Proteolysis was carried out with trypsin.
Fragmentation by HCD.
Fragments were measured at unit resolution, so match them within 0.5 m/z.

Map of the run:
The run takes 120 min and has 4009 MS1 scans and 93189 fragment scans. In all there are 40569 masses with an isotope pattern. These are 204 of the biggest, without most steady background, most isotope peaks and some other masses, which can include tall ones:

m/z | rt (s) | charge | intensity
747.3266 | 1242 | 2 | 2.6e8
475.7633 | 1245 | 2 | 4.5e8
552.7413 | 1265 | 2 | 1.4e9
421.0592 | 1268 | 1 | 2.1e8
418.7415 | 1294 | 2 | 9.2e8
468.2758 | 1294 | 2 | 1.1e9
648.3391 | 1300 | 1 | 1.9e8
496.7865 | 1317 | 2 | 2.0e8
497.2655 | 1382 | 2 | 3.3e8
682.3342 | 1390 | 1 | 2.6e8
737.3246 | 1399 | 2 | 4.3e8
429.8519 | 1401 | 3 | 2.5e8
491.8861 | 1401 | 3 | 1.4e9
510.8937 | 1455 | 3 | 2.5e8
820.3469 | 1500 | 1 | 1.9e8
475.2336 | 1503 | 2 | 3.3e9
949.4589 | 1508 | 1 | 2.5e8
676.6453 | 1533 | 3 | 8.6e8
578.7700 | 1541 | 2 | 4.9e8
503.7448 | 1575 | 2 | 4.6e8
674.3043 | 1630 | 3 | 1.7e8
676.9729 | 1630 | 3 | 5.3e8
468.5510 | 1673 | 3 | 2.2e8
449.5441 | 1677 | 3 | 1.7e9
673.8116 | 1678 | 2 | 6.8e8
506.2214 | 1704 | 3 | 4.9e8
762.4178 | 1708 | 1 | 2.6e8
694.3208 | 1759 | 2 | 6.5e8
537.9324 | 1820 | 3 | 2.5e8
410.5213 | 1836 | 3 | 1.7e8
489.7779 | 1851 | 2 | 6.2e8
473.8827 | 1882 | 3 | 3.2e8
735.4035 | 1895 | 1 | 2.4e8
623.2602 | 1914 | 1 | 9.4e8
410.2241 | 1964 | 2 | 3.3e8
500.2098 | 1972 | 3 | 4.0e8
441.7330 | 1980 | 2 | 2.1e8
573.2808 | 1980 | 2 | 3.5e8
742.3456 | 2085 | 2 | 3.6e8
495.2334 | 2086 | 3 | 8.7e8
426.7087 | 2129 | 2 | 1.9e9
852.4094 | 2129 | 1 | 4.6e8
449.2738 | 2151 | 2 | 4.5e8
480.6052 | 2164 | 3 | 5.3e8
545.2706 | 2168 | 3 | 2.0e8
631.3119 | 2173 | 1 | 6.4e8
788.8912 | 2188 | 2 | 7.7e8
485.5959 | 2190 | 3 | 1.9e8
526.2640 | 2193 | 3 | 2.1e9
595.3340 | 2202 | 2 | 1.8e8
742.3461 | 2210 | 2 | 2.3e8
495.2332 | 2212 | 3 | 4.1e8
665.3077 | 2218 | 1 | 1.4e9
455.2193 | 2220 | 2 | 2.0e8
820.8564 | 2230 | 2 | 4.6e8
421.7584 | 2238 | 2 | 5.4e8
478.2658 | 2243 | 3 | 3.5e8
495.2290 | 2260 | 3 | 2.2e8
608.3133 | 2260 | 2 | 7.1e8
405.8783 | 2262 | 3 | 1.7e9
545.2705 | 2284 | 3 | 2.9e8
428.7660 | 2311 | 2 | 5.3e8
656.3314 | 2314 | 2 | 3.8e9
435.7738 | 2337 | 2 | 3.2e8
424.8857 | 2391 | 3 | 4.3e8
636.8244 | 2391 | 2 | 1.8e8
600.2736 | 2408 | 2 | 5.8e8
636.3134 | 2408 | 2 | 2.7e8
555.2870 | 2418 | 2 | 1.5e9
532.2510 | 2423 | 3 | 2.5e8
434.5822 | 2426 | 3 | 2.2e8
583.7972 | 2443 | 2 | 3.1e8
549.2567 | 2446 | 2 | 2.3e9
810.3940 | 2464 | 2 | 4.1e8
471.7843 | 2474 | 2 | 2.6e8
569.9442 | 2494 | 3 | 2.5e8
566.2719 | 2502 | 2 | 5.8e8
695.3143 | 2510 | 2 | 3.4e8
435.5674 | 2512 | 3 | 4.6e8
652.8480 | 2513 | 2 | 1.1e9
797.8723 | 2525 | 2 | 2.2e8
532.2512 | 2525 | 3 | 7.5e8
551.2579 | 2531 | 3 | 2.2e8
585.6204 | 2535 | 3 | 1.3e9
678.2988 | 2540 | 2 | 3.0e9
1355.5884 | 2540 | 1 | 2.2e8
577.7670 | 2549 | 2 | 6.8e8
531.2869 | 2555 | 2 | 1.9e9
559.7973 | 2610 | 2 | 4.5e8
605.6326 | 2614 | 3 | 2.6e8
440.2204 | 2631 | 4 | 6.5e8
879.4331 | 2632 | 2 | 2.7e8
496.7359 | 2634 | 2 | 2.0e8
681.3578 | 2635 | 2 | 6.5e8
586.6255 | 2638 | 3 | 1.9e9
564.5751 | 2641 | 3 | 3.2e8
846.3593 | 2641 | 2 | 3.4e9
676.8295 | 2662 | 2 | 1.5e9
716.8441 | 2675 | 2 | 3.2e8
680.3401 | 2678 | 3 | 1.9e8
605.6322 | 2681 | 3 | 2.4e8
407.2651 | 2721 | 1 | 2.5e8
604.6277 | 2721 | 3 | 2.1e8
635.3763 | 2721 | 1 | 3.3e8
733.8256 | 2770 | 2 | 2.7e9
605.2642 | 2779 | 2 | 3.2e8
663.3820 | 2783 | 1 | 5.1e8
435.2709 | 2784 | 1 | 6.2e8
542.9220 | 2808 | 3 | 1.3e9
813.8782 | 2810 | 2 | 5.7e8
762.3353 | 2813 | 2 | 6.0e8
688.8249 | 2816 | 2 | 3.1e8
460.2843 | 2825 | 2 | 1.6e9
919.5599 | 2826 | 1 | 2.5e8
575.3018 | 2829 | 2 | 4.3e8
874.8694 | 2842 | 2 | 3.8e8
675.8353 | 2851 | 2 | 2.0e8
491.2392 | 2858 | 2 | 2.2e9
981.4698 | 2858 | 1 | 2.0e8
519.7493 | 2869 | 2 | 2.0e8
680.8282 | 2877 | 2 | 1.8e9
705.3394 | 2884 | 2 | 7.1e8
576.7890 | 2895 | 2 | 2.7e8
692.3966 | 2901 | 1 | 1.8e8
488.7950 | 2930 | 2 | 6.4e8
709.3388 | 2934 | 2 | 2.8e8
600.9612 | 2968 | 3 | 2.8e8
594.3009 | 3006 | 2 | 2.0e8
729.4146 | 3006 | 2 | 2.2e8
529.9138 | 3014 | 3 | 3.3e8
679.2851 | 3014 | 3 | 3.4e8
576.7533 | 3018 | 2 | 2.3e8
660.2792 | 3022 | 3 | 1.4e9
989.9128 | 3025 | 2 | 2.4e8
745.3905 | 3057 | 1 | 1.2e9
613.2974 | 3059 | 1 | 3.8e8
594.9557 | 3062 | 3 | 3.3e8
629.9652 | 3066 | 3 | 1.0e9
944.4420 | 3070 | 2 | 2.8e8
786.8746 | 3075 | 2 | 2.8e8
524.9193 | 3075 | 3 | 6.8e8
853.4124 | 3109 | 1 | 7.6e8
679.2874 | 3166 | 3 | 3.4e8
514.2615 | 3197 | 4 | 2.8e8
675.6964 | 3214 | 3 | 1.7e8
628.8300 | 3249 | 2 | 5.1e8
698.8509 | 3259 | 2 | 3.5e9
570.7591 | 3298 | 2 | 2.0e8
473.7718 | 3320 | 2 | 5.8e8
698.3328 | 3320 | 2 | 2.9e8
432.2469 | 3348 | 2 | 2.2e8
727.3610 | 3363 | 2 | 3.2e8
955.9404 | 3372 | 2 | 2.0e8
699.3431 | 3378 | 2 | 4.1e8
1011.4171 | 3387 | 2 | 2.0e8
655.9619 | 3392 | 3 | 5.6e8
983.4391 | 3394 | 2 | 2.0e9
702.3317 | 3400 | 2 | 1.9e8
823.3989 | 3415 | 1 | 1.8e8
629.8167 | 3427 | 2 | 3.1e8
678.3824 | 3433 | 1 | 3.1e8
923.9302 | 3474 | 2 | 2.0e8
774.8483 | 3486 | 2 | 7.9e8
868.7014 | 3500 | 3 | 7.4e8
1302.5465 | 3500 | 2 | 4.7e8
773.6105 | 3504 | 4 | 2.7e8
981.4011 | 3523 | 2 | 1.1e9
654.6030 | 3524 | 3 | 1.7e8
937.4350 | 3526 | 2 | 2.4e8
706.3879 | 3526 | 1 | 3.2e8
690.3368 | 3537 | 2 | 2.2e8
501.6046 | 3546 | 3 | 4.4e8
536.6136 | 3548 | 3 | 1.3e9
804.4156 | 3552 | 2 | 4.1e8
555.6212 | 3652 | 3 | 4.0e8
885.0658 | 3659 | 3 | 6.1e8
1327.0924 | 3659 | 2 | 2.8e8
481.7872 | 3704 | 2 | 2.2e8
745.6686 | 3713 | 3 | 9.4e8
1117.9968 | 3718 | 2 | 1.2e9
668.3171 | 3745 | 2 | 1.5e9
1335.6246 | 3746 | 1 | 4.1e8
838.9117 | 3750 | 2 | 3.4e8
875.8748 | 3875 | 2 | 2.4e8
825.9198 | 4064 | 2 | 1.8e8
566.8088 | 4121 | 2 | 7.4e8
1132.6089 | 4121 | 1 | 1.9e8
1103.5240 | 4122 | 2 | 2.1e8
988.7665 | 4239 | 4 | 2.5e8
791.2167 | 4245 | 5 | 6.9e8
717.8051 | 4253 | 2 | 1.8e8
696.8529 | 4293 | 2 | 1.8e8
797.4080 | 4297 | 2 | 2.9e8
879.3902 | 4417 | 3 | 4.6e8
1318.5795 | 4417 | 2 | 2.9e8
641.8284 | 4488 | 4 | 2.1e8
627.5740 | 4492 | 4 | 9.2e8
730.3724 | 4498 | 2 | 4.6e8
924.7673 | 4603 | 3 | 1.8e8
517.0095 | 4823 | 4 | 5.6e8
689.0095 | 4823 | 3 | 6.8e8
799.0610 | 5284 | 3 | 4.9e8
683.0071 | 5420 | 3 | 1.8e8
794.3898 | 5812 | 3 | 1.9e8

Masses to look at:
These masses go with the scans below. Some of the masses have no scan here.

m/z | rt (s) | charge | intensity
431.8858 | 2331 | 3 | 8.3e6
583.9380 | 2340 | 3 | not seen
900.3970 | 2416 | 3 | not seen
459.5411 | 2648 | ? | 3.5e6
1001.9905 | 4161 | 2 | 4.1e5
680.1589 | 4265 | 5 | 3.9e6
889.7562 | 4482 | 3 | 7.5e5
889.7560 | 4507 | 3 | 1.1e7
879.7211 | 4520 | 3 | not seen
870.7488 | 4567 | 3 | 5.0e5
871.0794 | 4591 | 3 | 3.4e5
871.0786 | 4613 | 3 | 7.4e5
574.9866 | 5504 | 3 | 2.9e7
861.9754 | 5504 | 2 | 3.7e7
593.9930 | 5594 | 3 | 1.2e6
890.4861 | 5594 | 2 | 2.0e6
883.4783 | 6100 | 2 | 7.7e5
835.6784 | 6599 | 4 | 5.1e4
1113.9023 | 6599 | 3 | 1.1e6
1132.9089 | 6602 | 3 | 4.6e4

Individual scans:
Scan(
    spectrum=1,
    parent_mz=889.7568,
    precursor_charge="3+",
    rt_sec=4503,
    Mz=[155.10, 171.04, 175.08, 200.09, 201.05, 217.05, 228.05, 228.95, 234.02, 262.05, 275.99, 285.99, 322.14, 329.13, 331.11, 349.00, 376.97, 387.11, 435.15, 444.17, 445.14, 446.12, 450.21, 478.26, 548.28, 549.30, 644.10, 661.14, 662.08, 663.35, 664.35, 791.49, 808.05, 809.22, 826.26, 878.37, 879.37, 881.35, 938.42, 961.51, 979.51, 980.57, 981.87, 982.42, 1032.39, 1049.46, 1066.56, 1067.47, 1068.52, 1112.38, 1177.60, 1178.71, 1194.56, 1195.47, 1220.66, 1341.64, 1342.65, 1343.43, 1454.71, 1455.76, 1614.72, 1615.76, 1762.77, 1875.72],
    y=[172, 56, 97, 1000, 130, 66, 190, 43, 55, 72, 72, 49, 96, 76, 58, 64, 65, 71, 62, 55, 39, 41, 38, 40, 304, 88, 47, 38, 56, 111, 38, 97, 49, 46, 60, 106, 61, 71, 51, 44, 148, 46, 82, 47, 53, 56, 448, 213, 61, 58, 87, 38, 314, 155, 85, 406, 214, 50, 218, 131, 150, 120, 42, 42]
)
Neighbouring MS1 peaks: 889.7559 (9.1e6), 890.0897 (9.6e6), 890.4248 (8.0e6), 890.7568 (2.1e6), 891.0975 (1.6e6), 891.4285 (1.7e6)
Peptide: [Carbamidomethyl]-AVTDC[Carbamidomethyl]TSNFC[Carbamidomethyl]LFQSTSKDLLFR
Confidence: 65%
Other possibilities: none of these, 35%
Peak identities: 200.09 is a2 | 1066.56 is y9 | 1341.64 is y11 | 1194.56 is y10 | 548.28 is y4 | 1454.71 is y12 | 1342.65 is y11 M+1 | 1067.47 is y9 M+1 | 228.05 is b2 | 1195.47 is y10 M+1 | 1614.72 is y13 | 979.51 is y8 | 1455.76 is y12 M+1 | 1615.76 is y13 M+1 | 663.35 is y5 | 878.37 is y7 | 175.08 is y1 | 791.49 is y6 | 322.14 is y2 | 549.30 is y4 M+1 | 1177.60 is y10-17 | 1220.66 is y20^2+ | 981.87 is y16^2+ | 329.13 is b3 | 881.35 is y14^2+ | 435.15 is y3 | 879.37 is y7 M+1 | 1112.38 is y18^2+ | 1049.46 is y9-17 | 444.17 is b4 | 1032.39 is y17^2+ | 938.42 is y15^2+ | 980.57 is y8 M+1 | 961.51 is y8-18 | 664.35 is y5 M+1 | 1178.71 is y10-17 M+1

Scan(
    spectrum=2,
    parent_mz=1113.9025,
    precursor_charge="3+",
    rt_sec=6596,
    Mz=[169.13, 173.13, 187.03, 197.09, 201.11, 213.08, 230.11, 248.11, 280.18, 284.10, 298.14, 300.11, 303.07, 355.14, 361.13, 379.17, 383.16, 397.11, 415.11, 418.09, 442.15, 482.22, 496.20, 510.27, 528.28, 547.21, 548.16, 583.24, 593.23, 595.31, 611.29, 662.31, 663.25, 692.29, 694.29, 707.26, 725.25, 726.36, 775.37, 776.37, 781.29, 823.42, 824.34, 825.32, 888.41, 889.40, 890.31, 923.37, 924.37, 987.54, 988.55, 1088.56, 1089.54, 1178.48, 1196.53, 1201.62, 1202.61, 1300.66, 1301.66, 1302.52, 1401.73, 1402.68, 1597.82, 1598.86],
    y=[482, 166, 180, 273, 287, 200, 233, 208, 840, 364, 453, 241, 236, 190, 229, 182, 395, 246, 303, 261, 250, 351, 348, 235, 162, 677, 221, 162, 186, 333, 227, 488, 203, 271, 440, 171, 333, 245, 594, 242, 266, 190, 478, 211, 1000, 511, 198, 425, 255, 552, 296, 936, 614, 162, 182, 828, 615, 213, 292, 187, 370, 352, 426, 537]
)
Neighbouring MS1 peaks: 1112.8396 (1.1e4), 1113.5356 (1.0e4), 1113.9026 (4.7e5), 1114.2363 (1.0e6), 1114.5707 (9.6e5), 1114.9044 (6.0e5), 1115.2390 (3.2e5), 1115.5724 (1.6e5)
Peptide: AASPDPGEVVSSVC[Carbamidomethyl]AADEPVTVLTVILDADLTK
Confidence: 99%
Peak identities: 888.41 is y8 | 1088.56 is y10 | 1201.62 is y11 | 547.21 is y5 | 1202.61 is y11 M+1 | 1089.54 is y10 M+1 | 775.37 is y7 | 987.54 is y9 | 889.40 is y8 M+1 | 662.31 is y6 | 824.34 is b9 | 1597.82 is y15 | 923.37 is b10 | 1401.73 is y13 | 1402.68 is y13 M+1 | 725.25 is b8 | 988.55 is y9 M+1 | 924.37 is b10 M+1 | 442.15 is b5 | 776.37 is y7 M+1 | 230.11 is b3 or y2-18 | 361.13 is y3 | 548.16 is y5 M+1 | 1300.66 is y12 | 825.32 is b9 M+1 | 248.11 is y2 | 663.25 is y6 M+1 | 1196.53 is b13 | 707.26 is b8-18 | 1178.48 is b13-18

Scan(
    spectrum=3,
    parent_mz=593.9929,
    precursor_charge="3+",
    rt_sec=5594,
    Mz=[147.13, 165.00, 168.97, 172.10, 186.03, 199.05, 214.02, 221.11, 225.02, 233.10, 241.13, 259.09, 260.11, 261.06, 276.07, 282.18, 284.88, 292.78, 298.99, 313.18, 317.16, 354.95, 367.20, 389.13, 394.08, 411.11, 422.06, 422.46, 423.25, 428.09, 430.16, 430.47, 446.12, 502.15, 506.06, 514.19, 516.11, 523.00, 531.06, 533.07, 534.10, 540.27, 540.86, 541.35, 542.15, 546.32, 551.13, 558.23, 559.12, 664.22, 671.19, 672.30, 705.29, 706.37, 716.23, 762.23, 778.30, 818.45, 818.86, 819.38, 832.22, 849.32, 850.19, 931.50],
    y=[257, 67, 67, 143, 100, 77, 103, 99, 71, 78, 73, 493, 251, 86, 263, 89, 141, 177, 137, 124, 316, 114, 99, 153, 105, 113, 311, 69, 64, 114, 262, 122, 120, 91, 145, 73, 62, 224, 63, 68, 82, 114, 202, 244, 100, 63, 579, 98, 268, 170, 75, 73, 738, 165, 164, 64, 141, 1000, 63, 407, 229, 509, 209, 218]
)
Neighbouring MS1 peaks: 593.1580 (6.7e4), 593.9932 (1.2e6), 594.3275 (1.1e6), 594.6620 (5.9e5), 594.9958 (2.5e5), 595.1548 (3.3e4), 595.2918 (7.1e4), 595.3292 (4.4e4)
Peptide: [Carbamidomethyl]-SNYELNAILFQLGIK
Confidence: 75%
Other possibilities: none of these, 25%
Peak identities: 705.29 is y6 | 551.13 is b4 | 849.32 is b7 | 259.09 is b2 | 317.16 is y3 | 422.06 is b3 | 430.16 is y4 | 147.13 is y1 | 260.11 is y2 | 931.50 is y8 | 850.19 is b7 M+1 | 664.22 is b5 | 706.37 is y6 M+1 | 778.30 is b6 | 540.27 is y5-18 | 394.08 is a3 | 558.23 is y5 | 534.10 is b4-17 | 241.13 is b2-18 | 533.07 is b4-18 | 818.86 is y14^2+

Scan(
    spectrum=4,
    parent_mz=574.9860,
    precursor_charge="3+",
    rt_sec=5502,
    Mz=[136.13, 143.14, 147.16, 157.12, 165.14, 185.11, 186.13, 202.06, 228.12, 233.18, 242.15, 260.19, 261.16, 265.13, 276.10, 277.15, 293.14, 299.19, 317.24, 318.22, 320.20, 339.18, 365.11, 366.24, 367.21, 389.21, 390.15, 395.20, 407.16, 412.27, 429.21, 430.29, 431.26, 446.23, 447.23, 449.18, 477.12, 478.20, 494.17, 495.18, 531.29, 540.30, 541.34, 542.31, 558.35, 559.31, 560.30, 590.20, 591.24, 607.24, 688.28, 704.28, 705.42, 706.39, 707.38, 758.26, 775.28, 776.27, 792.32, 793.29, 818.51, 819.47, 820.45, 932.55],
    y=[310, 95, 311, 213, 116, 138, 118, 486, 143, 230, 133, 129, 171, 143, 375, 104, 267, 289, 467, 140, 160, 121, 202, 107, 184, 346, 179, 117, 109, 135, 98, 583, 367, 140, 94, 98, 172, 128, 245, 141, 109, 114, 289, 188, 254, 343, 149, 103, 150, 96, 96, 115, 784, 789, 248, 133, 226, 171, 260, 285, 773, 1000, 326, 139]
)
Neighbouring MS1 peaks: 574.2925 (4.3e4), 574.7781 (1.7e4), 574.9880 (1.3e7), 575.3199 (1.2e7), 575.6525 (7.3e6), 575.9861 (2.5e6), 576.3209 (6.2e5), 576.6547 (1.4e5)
Peptide: SNYELNAILFQLGIK
Confidence: 99%
Peak identities: 705.42 is y6 | 818.51 is y7 or y14^2+ | 430.29 is y4 | 202.06 is b2 | 317.24 is y3 | 559.31 is y10^2+ | 147.16 is y1 | 136.13 is immonium Y | 299.19 is y3-18 | 541.34 is y5-17 | 792.32 is b7 | 558.35 is y5 | 494.17 is b4 | 365.11 is b3 | 477.12 is b4-17 | 412.27 is y4-18 | 242.15 is y2-18 | 260.19 is y2 | 704.28 is b6-17 or b12^2+ | 540.30 is y5-18 | 590.20 is b5-17 | 607.24 is b5

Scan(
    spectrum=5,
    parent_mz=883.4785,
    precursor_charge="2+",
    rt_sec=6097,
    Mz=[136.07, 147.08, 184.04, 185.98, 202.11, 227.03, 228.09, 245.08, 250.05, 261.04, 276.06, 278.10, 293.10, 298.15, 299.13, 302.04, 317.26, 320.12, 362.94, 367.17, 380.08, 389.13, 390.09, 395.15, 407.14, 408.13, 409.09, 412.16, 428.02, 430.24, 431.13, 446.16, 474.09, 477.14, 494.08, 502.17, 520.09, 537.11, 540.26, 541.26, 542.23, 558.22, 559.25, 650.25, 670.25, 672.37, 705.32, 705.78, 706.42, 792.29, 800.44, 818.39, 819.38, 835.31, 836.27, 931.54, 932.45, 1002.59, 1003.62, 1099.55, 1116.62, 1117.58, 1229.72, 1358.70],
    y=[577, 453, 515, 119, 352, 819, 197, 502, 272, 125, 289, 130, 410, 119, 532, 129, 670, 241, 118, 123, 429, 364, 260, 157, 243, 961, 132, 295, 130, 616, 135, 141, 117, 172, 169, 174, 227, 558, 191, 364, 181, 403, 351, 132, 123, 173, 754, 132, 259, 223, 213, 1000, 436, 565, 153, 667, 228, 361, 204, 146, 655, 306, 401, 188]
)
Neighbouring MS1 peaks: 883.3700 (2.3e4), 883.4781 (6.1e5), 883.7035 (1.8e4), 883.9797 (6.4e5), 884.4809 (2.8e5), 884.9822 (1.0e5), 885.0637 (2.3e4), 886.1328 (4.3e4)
Compared with scan 4, this peptide measures about 43.01 Da heavier. The peaks in common include that scan's y1, y3, y4, y5 and y6. Moved by the same mass: that scan's b2 to 245.08, b3 to 408.13, b4 to 537.11, b5 to 650.25, b7 to 835.31.
Peptide: [Carbamyl]-SNYELNAILFQLGIK
Confidence: 85%
Other possibilities: none of these, 15%
Peak identities: 818.39 is y7 | 408.13 is b3 | 227.03 is b2-18 | 705.32 is y6 | 317.26 is y3 | 931.54 is y8 | 1116.62 is y10 | 430.24 is y4 | 136.07 is immonium Y | 835.31 is b7 | 537.11 is b4 | 299.13 is y3-18 | 245.08 is b2 | 147.08 is y1 | 819.38 is y7 M+1 | 380.08 is a3 | 558.22 is y5 | 1229.72 is y11 | 541.26 is y5-17 | 1002.59 is y9 | 1117.58 is y10 M+1 | 412.16 is y4-18 | 932.45 is y8 M+1 | 520.09 is b4-17 | 800.44 is y7-18 | 1003.62 is y9 M+1 | 540.26 is y5-18 | 1358.70 is y12 | 836.27 is b7 M+1 | 1099.55 is y10-17 | 431.13 is y4 M+1 | 650.25 is b5 | 409.09 is b3 M+1

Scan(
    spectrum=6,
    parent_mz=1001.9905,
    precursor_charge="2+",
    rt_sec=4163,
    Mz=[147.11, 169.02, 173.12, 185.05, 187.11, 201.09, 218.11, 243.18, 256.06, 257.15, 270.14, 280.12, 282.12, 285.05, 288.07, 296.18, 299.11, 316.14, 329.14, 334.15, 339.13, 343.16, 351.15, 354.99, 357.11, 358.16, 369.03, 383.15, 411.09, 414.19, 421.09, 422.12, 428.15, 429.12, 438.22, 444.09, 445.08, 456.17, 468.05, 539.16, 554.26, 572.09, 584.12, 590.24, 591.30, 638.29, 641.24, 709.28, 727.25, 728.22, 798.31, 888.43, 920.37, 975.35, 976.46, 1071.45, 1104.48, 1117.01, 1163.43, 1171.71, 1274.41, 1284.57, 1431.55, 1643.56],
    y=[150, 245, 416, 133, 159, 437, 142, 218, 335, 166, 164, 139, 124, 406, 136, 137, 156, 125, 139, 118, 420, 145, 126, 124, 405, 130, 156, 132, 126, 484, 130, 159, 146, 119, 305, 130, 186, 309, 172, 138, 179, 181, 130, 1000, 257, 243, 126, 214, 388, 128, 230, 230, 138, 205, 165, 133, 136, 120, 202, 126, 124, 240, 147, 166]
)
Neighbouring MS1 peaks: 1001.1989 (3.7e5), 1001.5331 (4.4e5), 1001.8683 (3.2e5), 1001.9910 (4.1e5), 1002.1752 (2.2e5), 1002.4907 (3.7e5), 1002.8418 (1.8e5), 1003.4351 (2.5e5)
Peptide: [Carbamyl]-GAIEWEGIESGSVEQAVAK
Confidence: 40%
Other possibilities: none of these, 60%
Peak identities: 414.19 is b4 | 201.09 is y2-17 | 285.05 is b3 | 727.25 is y7-17 | 888.43 is y9 | 975.35 is y10 | 572.09 is a5 | 299.11 is y3-18 | 147.11 is y1 | 218.11 is y2 | 1104.48 is y11 | 728.22 is y7-17 M+1 | 1274.41 is y13

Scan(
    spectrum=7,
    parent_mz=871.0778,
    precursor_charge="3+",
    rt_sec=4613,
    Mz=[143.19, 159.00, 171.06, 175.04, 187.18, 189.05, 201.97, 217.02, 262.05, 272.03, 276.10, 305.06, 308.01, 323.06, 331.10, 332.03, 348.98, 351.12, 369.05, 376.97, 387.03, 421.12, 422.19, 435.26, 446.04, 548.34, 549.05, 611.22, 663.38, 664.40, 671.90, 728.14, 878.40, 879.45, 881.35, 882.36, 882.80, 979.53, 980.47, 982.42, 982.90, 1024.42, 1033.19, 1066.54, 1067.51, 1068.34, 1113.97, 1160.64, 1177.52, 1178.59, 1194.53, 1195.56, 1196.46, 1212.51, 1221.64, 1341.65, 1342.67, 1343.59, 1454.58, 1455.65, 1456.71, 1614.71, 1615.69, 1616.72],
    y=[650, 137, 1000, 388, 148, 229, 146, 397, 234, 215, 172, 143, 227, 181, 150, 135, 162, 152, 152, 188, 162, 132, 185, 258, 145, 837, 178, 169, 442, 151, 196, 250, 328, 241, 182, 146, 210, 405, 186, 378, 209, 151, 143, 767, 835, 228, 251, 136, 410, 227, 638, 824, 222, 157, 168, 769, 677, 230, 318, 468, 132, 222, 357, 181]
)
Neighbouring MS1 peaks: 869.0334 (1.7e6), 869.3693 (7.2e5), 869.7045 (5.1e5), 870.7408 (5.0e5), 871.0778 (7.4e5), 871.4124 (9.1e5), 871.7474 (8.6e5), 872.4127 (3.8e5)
Peptide: AVTDC[Carbamidomethyl]TSNFC[Carbamidomethyl]LFQ[Deamidated]STSKDLLFR
Confidence: 65%
Other possibilities: AVTDC[Carbamidomethyl]TSN[Deamidated]FC[Carbamidomethyl]LFQSTSKDLLFR, 20%; none of these, 15%
Peak identities (first sequence): 171.06 is b2 | 548.34 is y4 | 1195.56 is y10 | 1066.54 is y9 | 143.19 is a2 | 1455.65 is y12 | 663.38 is y5 | 979.53 is y8 | 175.04 is y1 | 982.42 is y16^2+ | 1615.69 is y13 | 878.40 is y7 | 435.26 is y3 | 1196.46 is y10 M+1 | 272.03 is b3 | 671.90 is y11^2+ | 980.47 is y8 M+1 | 1616.72 is y13 M+1 | 387.03 is b4 | 1212.51 is y20-17^2+ or y20-18^2+ | 369.05 is b4-18 | 664.40 is y5 M+1 | 1033.19 is y17^2+ | 305.06 is y2-17 | 1456.71 is y12 M+1

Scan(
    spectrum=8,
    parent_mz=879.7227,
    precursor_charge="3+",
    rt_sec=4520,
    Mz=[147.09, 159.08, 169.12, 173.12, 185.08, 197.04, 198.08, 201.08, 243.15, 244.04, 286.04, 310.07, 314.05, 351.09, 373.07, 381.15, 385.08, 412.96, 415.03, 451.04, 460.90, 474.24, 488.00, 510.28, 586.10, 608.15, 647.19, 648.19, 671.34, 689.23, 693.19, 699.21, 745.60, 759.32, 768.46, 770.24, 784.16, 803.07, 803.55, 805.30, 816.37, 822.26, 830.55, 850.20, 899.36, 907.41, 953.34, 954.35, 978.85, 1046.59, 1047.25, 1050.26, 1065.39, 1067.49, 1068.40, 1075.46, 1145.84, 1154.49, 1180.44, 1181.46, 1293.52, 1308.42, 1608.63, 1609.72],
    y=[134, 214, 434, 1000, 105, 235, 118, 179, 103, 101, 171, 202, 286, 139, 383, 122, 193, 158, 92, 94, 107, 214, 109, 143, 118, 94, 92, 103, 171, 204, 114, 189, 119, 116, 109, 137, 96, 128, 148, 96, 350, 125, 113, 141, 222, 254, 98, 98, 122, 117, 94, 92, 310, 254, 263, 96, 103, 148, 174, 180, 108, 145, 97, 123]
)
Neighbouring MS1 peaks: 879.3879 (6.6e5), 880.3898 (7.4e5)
Peptide: NDDDDSYEIIYEPSGSTAM[Carbamidomethyl]TTKK
Confidence: 20%
Other possibilities: NDDDDSYEIIYE[Carbamidomethyl]PSGSTAMTTKK, 5%; none of these, 75%
Peak identities (first sequence): 173.12 is b3^2+ | 1068.40 is y10 | 1067.49 is b9 | 907.41 is y8-17 or y16^2+ | 1180.44 is b10 | 803.55 is y21^3+ | 147.09 is y1 | 648.19 is y12^2+ or y5-17 | 954.35 is b8

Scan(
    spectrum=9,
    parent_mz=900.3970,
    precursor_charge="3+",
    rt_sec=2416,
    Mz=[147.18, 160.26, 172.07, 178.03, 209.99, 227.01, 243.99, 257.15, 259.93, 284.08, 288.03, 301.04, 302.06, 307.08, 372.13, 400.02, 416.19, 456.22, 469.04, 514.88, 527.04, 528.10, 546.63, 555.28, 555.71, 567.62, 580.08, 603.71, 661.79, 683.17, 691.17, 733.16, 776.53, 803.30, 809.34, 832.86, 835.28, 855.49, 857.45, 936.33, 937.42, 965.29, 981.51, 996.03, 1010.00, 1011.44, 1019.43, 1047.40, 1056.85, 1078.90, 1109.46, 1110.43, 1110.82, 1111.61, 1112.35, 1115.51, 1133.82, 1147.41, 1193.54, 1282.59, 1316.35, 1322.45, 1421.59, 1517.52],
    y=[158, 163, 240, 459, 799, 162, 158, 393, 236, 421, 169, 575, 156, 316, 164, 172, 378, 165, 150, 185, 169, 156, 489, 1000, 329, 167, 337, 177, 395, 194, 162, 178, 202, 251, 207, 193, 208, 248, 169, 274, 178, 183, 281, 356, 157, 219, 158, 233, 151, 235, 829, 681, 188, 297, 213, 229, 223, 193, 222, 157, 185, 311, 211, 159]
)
Peptide: NGEDQTEDM[Oxidation]ELVETRPSGDGTFQK
Confidence: 98%
Peak identities: 555.28 is y15^3+ | 301.04 is b3 | 546.63 is y10^2+ | 284.08 is b3-17 | 661.79 is y12^2+ | 257.15 is y2-18 | 416.19 is b4 | 580.08 is y5 | 1322.45 is y12 | 936.33 is y9 | 172.07 is b2 | 1078.90 is y19^2+ | 1193.54 is y11 | 1421.59 is y13 | 1147.41 is b10-18 | 832.86 is y15^2+ | 965.29 is b17-18^2+ | 937.42 is y9 M+1 | 527.04 is b5-17 | 147.18 is y1

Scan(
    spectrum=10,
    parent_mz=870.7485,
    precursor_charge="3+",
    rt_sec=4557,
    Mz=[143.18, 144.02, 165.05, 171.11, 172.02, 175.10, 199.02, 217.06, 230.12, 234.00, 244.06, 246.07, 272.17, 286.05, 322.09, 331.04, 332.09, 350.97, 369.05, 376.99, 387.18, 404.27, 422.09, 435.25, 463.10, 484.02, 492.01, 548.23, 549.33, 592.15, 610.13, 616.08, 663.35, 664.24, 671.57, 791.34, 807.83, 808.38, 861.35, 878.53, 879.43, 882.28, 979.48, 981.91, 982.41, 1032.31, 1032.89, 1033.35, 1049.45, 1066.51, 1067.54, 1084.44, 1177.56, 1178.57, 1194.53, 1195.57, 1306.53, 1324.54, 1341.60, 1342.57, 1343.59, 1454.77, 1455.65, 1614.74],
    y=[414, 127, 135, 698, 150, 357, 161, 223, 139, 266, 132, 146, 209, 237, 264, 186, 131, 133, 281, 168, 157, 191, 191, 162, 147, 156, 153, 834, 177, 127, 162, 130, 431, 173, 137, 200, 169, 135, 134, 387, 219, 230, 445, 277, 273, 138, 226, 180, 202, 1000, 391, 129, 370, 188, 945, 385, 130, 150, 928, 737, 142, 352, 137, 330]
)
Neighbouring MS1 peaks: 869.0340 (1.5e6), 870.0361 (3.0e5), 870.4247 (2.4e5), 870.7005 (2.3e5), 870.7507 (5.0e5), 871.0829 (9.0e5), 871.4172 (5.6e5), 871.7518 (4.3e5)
Peptide: AVTDC[Carbamidomethyl]TSNFC[Carbamidomethyl]LFQSTSKDLLFR
Confidence: 99%
Peak identities: 1066.51 is y9 | 1194.53 is y10 | 1341.60 is y11 | 548.23 is y4 | 1342.57 is y11 M+1 | 171.11 is b2 | 979.48 is y8 | 663.35 is y5 | 143.18 is a2 | 1067.54 is y9 M+1 | 878.53 is y7 | 1195.57 is y10 M+1 | 1177.56 is y10-17 | 175.10 is y1 | 1454.77 is y12 | 1614.74 is y13 | 369.05 is b4-18 | 981.91 is y16^2+ | 322.09 is y2 | 1032.89 is y17^2+ | 879.43 is y7 M+1 | 272.17 is b3 | 1049.45 is y9-17 | 791.34 is y6 | 1178.57 is y10-17 M+1 | 549.33 is y4 M+1 | 664.24 is y5 M+1 | 807.83 is y13^2+ | 435.25 is y3 | 387.18 is b4 | 671.57 is y11^2+ | 1455.65 is y12 M+1 | 861.35 is y7-17 | 244.06 is a3

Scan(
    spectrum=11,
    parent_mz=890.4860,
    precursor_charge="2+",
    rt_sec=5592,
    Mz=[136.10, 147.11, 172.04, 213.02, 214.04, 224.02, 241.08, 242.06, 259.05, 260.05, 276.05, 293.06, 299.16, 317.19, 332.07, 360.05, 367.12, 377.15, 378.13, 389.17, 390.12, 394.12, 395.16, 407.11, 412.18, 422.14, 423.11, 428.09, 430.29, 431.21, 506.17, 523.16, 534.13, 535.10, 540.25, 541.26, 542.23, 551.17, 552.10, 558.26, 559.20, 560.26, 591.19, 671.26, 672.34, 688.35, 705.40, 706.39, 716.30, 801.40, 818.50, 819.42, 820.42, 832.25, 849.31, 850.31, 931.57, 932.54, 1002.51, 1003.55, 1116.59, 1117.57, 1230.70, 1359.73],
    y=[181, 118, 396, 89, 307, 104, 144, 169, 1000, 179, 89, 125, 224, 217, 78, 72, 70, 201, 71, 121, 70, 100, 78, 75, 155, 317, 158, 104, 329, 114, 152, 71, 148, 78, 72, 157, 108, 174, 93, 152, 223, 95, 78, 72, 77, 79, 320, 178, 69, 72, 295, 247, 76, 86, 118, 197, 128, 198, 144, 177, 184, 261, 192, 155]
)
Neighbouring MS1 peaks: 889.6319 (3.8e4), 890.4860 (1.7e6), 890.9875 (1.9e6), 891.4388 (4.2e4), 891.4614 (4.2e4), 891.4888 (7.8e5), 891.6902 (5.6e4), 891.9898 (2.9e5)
Against scan 4, this peptide measures about 57.02 Da heavier. Shared peaks include scan 4's y1, y3, y4, y5 and y6. Moved by the same mass: that scan's b2 to 259.05, b3 to 422.14, b4 to 551.17, b7 to 849.31.
Peptide: [Carbamidomethyl]-SNYELNAILFQLGIK
Confidence: 75%
Other possibilities: none of these, 25%
Peak identities: 259.05 is b2 | 430.29 is y4 | 705.40 is y6 | 422.14 is b3 | 818.50 is y7 | 299.16 is y3-18 | 317.19 is y3 | 1116.59 is y10 | 136.10 is immonium Y | 706.39 is y6 M+1 | 551.17 is b4 | 242.06 is b2-17 | 541.26 is y5-17 | 412.18 is y4-18 | 558.26 is y5 | 534.13 is b4-17 | 1002.51 is y9 | 241.08 is b2-18 | 931.57 is y8 | 147.11 is y1 | 849.31 is b7 | 431.21 is y4 M+1 | 394.12 is a3 | 832.25 is b7-17 | 688.35 is y6-17 | 801.40 is y7-17 | 540.25 is y5-18 | 523.16 is a4

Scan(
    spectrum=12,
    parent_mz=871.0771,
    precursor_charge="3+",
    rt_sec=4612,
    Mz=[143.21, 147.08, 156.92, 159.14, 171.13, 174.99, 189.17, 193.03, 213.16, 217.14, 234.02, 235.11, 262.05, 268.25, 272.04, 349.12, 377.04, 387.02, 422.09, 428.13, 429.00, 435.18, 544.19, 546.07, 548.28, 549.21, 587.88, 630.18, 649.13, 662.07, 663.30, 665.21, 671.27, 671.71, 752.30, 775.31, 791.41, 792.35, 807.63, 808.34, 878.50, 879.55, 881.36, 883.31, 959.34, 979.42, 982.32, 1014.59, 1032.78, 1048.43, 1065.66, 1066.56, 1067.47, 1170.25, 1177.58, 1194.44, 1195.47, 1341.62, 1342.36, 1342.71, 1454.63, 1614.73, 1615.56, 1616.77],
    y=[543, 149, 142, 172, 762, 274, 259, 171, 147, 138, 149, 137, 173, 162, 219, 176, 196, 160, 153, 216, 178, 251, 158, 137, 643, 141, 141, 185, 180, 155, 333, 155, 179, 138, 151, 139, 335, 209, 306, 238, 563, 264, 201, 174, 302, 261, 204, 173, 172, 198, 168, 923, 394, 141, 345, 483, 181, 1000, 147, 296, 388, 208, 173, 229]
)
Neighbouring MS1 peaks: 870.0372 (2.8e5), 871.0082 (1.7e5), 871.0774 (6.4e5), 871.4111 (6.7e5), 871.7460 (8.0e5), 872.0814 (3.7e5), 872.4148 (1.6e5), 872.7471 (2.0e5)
Relative to scan 10, this peptide measures about 0.99 Da heavier. Shared peaks include that scan's y8, y9, y10, y11, y11^2+, y12, y13 and y16^2+.
Peptide: AVTDC[Carbamidomethyl]TSN[Deamidated]FC[Carbamidomethyl]LFQSTSKDLLFR
Confidence: 90%
Peak identities: 1341.62 is y11 | 1066.56 is y9 | 171.13 is b2 | 548.28 is y4 | 878.50 is y7 | 1194.44 is y10 | 1067.47 is y9 M+1 | 1454.63 is y12 | 1177.58 is y10-17 | 791.41 is y6 | 663.30 is y5 | 807.63 is y13^2+ or b14-18^2+ | 174.99 is y1 | 879.55 is y7 M+1 | 979.42 is y8 | 435.18 is y3 | 272.04 is b3 | 792.35 is y6 M+1 | 1614.73 is y13 | 982.32 is y16^2+ | 881.36 is y14^2+ | 1048.43 is y9-18 | 630.18 is b6-18 | 1195.47 is y10 M+1 | 671.27 is y11^2+ | 1615.56 is y13 M+1 | 1032.78 is y17^2+ or b18^2+ | 387.02 is b4 | 1170.25 is y19^2+ | 549.21 is y4 M+1

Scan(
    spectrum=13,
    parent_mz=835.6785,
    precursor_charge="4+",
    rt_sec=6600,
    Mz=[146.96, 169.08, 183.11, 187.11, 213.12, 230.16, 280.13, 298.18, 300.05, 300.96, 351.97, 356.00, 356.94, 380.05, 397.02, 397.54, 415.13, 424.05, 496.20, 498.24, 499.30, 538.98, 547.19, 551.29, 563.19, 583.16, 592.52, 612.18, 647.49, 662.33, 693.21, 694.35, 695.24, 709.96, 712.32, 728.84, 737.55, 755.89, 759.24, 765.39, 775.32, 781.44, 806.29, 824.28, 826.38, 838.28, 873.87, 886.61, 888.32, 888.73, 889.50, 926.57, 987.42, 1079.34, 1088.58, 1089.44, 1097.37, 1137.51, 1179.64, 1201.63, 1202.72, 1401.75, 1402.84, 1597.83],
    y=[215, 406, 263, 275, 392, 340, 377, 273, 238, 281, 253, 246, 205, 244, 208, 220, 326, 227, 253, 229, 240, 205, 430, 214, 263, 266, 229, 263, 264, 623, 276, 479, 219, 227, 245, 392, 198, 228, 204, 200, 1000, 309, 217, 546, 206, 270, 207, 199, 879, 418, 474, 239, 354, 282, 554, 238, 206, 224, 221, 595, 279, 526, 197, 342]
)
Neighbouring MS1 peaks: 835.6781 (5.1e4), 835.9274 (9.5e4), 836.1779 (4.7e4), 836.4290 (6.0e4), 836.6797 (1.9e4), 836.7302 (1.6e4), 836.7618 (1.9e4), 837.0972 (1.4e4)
Same neutral mass as scan 2, at another charge and at about the same time. Recurring here: that scan's y6, y7, y8, y9, y10, y11, y13 and y15.
Peptide: AASPDPGEVVSSVC[Carbamidomethyl]AADEPVTVLTVILDADLTK
Confidence: 90%
Peak identities: 775.32 is y7 | 888.32 is y8 | 662.33 is y6 | 1201.63 is y11 | 1088.58 is y10 | 824.28 is b9 | 1401.75 is y13 | 547.19 is y5 | 987.42 is y9 | 1597.83 is y15 | 230.16 is b3 | 1079.34 is b12-18 | 1202.72 is y11 M+1 | 1089.44 is y10 M+1 | 424.05 is b5-18 | 806.29 is b9-18 | 146.96 is y1 | 1097.37 is b12 | 1402.84 is y13 M+1

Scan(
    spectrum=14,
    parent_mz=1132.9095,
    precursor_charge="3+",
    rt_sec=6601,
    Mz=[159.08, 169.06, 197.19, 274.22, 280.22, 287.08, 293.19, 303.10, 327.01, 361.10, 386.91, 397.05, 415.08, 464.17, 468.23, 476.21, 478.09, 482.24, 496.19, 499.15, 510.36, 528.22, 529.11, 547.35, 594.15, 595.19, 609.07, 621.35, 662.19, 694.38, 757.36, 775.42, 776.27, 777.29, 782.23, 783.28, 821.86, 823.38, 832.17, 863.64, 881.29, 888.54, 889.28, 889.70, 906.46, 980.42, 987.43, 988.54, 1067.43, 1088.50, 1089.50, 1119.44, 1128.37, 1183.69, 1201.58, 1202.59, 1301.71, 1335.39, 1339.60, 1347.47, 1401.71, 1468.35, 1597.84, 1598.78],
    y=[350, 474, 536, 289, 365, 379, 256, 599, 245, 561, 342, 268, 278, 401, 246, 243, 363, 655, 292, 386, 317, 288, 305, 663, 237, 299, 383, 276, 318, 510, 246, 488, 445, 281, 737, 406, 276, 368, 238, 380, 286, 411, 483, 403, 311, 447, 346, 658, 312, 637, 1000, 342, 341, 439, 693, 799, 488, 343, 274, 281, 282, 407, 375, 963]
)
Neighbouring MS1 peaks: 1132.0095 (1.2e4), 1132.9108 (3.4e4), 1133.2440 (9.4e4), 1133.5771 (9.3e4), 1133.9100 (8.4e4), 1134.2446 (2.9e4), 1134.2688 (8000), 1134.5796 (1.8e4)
Against scan 2, the neutral mass is about 57.02 Da heavier. Recurring here: scan 2's y6, y7, y8, y9, y10, y11, y13 and y15. Shifted by that mass: scan 2's b5 to 499.15, b8 to 782.23, b9 to 881.29, b10 to 980.42.
Peptide: [Carbamidomethyl]-AASPDPGEVVSSVC[Carbamidomethyl]AADEPVTVLTVILDADLTK
Confidence: 70%
Other possibilities: none of these, 30%
Peak identities: 1089.50 is b22-18^2+ | 782.23 is b8 | 1201.58 is y11 | 547.35 is y5 | 1088.50 is y10 | 361.10 is y3 | 775.42 is y7 | 980.42 is b10 | 888.54 is y8 | 783.28 is b8 M+1 | 499.15 is b5 | 287.08 is b3 | 1597.84 is y15 | 987.43 is y9 | 662.19 is y6 | 1067.43 is b11 | 274.22 is y5^2+ | 881.29 is b9 | 1401.71 is y13 | 757.36 is y7-18 | 327.01 is b7^2+ | 476.21 is y4

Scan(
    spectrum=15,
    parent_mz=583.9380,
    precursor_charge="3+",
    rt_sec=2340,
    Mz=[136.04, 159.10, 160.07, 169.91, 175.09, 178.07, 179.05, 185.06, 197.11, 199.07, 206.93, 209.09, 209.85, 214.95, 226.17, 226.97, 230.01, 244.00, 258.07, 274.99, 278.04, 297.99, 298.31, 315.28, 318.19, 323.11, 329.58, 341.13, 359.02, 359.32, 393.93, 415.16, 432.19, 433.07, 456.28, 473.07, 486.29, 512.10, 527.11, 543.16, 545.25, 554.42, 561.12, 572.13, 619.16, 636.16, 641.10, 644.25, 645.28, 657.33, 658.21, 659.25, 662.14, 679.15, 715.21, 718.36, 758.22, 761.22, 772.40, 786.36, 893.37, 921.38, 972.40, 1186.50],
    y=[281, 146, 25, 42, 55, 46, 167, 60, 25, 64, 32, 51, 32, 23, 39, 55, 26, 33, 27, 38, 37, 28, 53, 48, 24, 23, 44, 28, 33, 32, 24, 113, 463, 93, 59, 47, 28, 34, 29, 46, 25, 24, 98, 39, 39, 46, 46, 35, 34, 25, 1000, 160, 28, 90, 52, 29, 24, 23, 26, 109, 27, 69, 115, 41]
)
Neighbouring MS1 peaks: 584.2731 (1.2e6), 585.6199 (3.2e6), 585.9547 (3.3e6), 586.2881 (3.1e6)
Peptide: [Carbamyl]-YNDKDVWKPEPC[Carbamidomethyl]R
Confidence: 90%
Peak identities: 658.21 is y5 | 432.19 is y3 | 136.04 is immonium Y | 179.05 is a1 | 659.25 is y5 M+1 | 159.10 is immonium W | 972.40 is y7 | 415.16 is y3-17 | 786.36 is y6 | 561.12 is y4 | 433.07 is y3 M+1 | 679.15 is b5 | 175.09 is y1 | 715.21 is y11^2+ | 543.16 is y4-18 | 329.58 is y5^2+ | 1186.50 is y9 | 206.93 is b1 | 662.14 is b5-17 | 772.40 is y12^2+ | 761.22 is b6-17

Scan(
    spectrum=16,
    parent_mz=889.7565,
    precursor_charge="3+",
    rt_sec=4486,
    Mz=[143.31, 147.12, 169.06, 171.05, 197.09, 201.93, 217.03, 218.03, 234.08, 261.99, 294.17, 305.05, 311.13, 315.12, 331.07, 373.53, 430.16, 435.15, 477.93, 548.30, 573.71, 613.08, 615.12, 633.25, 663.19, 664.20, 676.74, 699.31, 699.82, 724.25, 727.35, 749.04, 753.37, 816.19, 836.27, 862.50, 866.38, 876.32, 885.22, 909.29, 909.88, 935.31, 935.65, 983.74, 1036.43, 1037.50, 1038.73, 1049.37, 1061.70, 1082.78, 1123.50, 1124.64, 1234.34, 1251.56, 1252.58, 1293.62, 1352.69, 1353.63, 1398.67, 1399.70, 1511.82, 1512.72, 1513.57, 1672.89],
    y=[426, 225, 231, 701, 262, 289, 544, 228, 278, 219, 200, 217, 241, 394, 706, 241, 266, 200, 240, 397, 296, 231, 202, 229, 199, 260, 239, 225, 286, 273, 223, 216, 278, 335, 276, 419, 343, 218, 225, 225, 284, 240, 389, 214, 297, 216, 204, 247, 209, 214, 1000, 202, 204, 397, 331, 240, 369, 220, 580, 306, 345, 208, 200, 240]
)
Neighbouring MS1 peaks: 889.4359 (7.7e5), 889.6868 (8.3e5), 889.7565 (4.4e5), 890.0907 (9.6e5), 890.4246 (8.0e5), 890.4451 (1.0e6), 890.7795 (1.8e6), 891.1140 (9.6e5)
Relative to scan 10, this peptide measures about 57.02 Da heavier. Shared peaks include that scan's b2, y3, y4 and y5. Shifted by that mass: scan 10's y7 to 935.65, y8 to 1036.43, y9 to 1123.50, y10 to 1251.56, y11 to 1398.67.
Peptide: AVTDC[Carbamidomethyl]TSNFC[Carbamidomethyl]LFQSTSK[Carbamidomethyl]DLLFR
Confidence: 60%
Other possibilities: AVTDC[Carbamidomethyl]TSNFC[Carbamidomethyl]LFQSTSKD[Carbamidomethyl]LLFR, 10%; none of these, 30%
Peak identities (first sequence): 1123.50 is y9 | 171.05 is b2 | 1398.67 is y11 | 1251.56 is y10 | 548.30 is y4 | 935.65 is y7 | 1511.82 is y12 | 866.38 is y21^3+ | 816.19 is b14^2+ | 1252.58 is y10 M+1 | 1399.70 is y11 M+1 | 1036.43 is y8 | 699.82 is y11^2+ or b12-18^2+ | 909.88 is y14^2+ | 836.27 is y13^2+ | 305.05 is y2-17 | 1037.50 is y8 M+1 | 1512.72 is y12 M+1 | 1124.64 is y9 M+1 | 435.15 is y3 | 663.19 is y5

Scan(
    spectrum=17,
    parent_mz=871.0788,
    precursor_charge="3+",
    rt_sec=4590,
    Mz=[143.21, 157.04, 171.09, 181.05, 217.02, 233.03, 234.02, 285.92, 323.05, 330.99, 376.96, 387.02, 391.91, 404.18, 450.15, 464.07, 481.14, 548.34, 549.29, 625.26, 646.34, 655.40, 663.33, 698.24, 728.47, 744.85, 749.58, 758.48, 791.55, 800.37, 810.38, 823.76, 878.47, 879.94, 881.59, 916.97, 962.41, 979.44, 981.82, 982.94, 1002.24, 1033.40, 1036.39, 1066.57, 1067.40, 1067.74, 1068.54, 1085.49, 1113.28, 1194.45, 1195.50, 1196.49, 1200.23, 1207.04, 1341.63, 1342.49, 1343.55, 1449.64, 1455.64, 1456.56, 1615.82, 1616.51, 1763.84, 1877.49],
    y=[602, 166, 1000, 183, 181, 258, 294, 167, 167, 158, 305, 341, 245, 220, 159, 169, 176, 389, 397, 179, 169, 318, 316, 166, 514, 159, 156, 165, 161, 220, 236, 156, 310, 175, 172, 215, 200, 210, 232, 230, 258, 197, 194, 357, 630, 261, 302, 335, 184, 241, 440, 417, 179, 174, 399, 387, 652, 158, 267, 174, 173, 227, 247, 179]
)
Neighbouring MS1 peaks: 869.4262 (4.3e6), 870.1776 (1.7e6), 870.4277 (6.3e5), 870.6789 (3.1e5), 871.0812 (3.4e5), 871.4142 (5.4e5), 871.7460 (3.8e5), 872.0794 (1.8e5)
The same precursor as scan 12 and at about the same time. A modification may sit on another residue here, which would move the fragments between the two sites. The peaks in common include scan 12's b2, b4, y4, y5, y6, y7, y8 and y9.
Peptide: AVTDC[Carbamidomethyl]TSNFC[Carbamidomethyl]LFQ[Deamidated]STSKDLLFR
Confidence: 90%
Peak identities: 171.09 is b2 | 143.21 is a2 | 728.47 is y12^2+ | 1195.50 is y10 | 1196.49 is y10 M+1 | 548.34 is y4 | 1066.57 is y9 | 387.02 is b4 | 655.40 is y16^3+ | 663.33 is y5 | 878.47 is y7 | 1455.64 is y12 | 979.44 is y8 | 962.41 is y8-17 | 1033.40 is y17^2+ | 1113.28 is y18^2+ | 1456.56 is y12 M+1 | 1615.82 is y13 | 646.34 is y5-17 | 157.04 is y1-18 | 791.55 is y6

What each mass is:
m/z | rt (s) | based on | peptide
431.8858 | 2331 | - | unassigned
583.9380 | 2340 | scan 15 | [Carbamyl]-YNDKDVWKPEPC[Carbamidomethyl]R
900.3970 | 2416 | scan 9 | NGEDQTEDM[Oxidation]ELVETRPSGDGTFQK
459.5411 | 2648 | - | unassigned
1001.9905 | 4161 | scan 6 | [Carbamyl]-GAIEWEGIESGSVEQAVAK (only a guess)
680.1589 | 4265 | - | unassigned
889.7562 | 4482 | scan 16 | AVTDC[Carbamidomethyl]TSNFC[Carbamidomethyl]LFQSTSK[Carbamidomethyl]DLLFR (uncertain)
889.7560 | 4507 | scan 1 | [Carbamidomethyl]-AVTDC[Carbamidomethyl]TSNFC[Carbamidomethyl]LFQSTSKDLLFR (uncertain)
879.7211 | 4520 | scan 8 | NDDDDSYEIIYEPSGSTAM[Carbamidomethyl]TTKK (only a guess)
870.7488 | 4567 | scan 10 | AVTDC[Carbamidomethyl]TSNFC[Carbamidomethyl]LFQSTSKDLLFR
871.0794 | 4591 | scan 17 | AVTDC[Carbamidomethyl]TSNFC[Carbamidomethyl]LFQ[Deamidated]STSKDLLFR
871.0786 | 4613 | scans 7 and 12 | AVTDC[Carbamidomethyl]TSN[Deamidated]FC[Carbamidomethyl]LFQSTSKDLLFR
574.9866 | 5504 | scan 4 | SNYELNAILFQLGIK
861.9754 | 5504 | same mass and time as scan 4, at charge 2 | SNYELNAILFQLGIK
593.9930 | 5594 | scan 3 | [Carbamidomethyl]-SNYELNAILFQLGIK (uncertain)
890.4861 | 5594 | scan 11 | [Carbamidomethyl]-SNYELNAILFQLGIK (uncertain)
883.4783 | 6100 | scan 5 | [Carbamyl]-SNYELNAILFQLGIK
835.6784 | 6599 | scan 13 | AASPDPGEVVSSVC[Carbamidomethyl]AADEPVTVLTVILDADLTK
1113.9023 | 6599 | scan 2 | AASPDPGEVVSSVC[Carbamidomethyl]AADEPVTVLTVILDADLTK
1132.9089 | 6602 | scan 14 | [Carbamidomethyl]-AASPDPGEVVSSVC[Carbamidomethyl]AADEPVTVLTVILDADLTK (uncertain)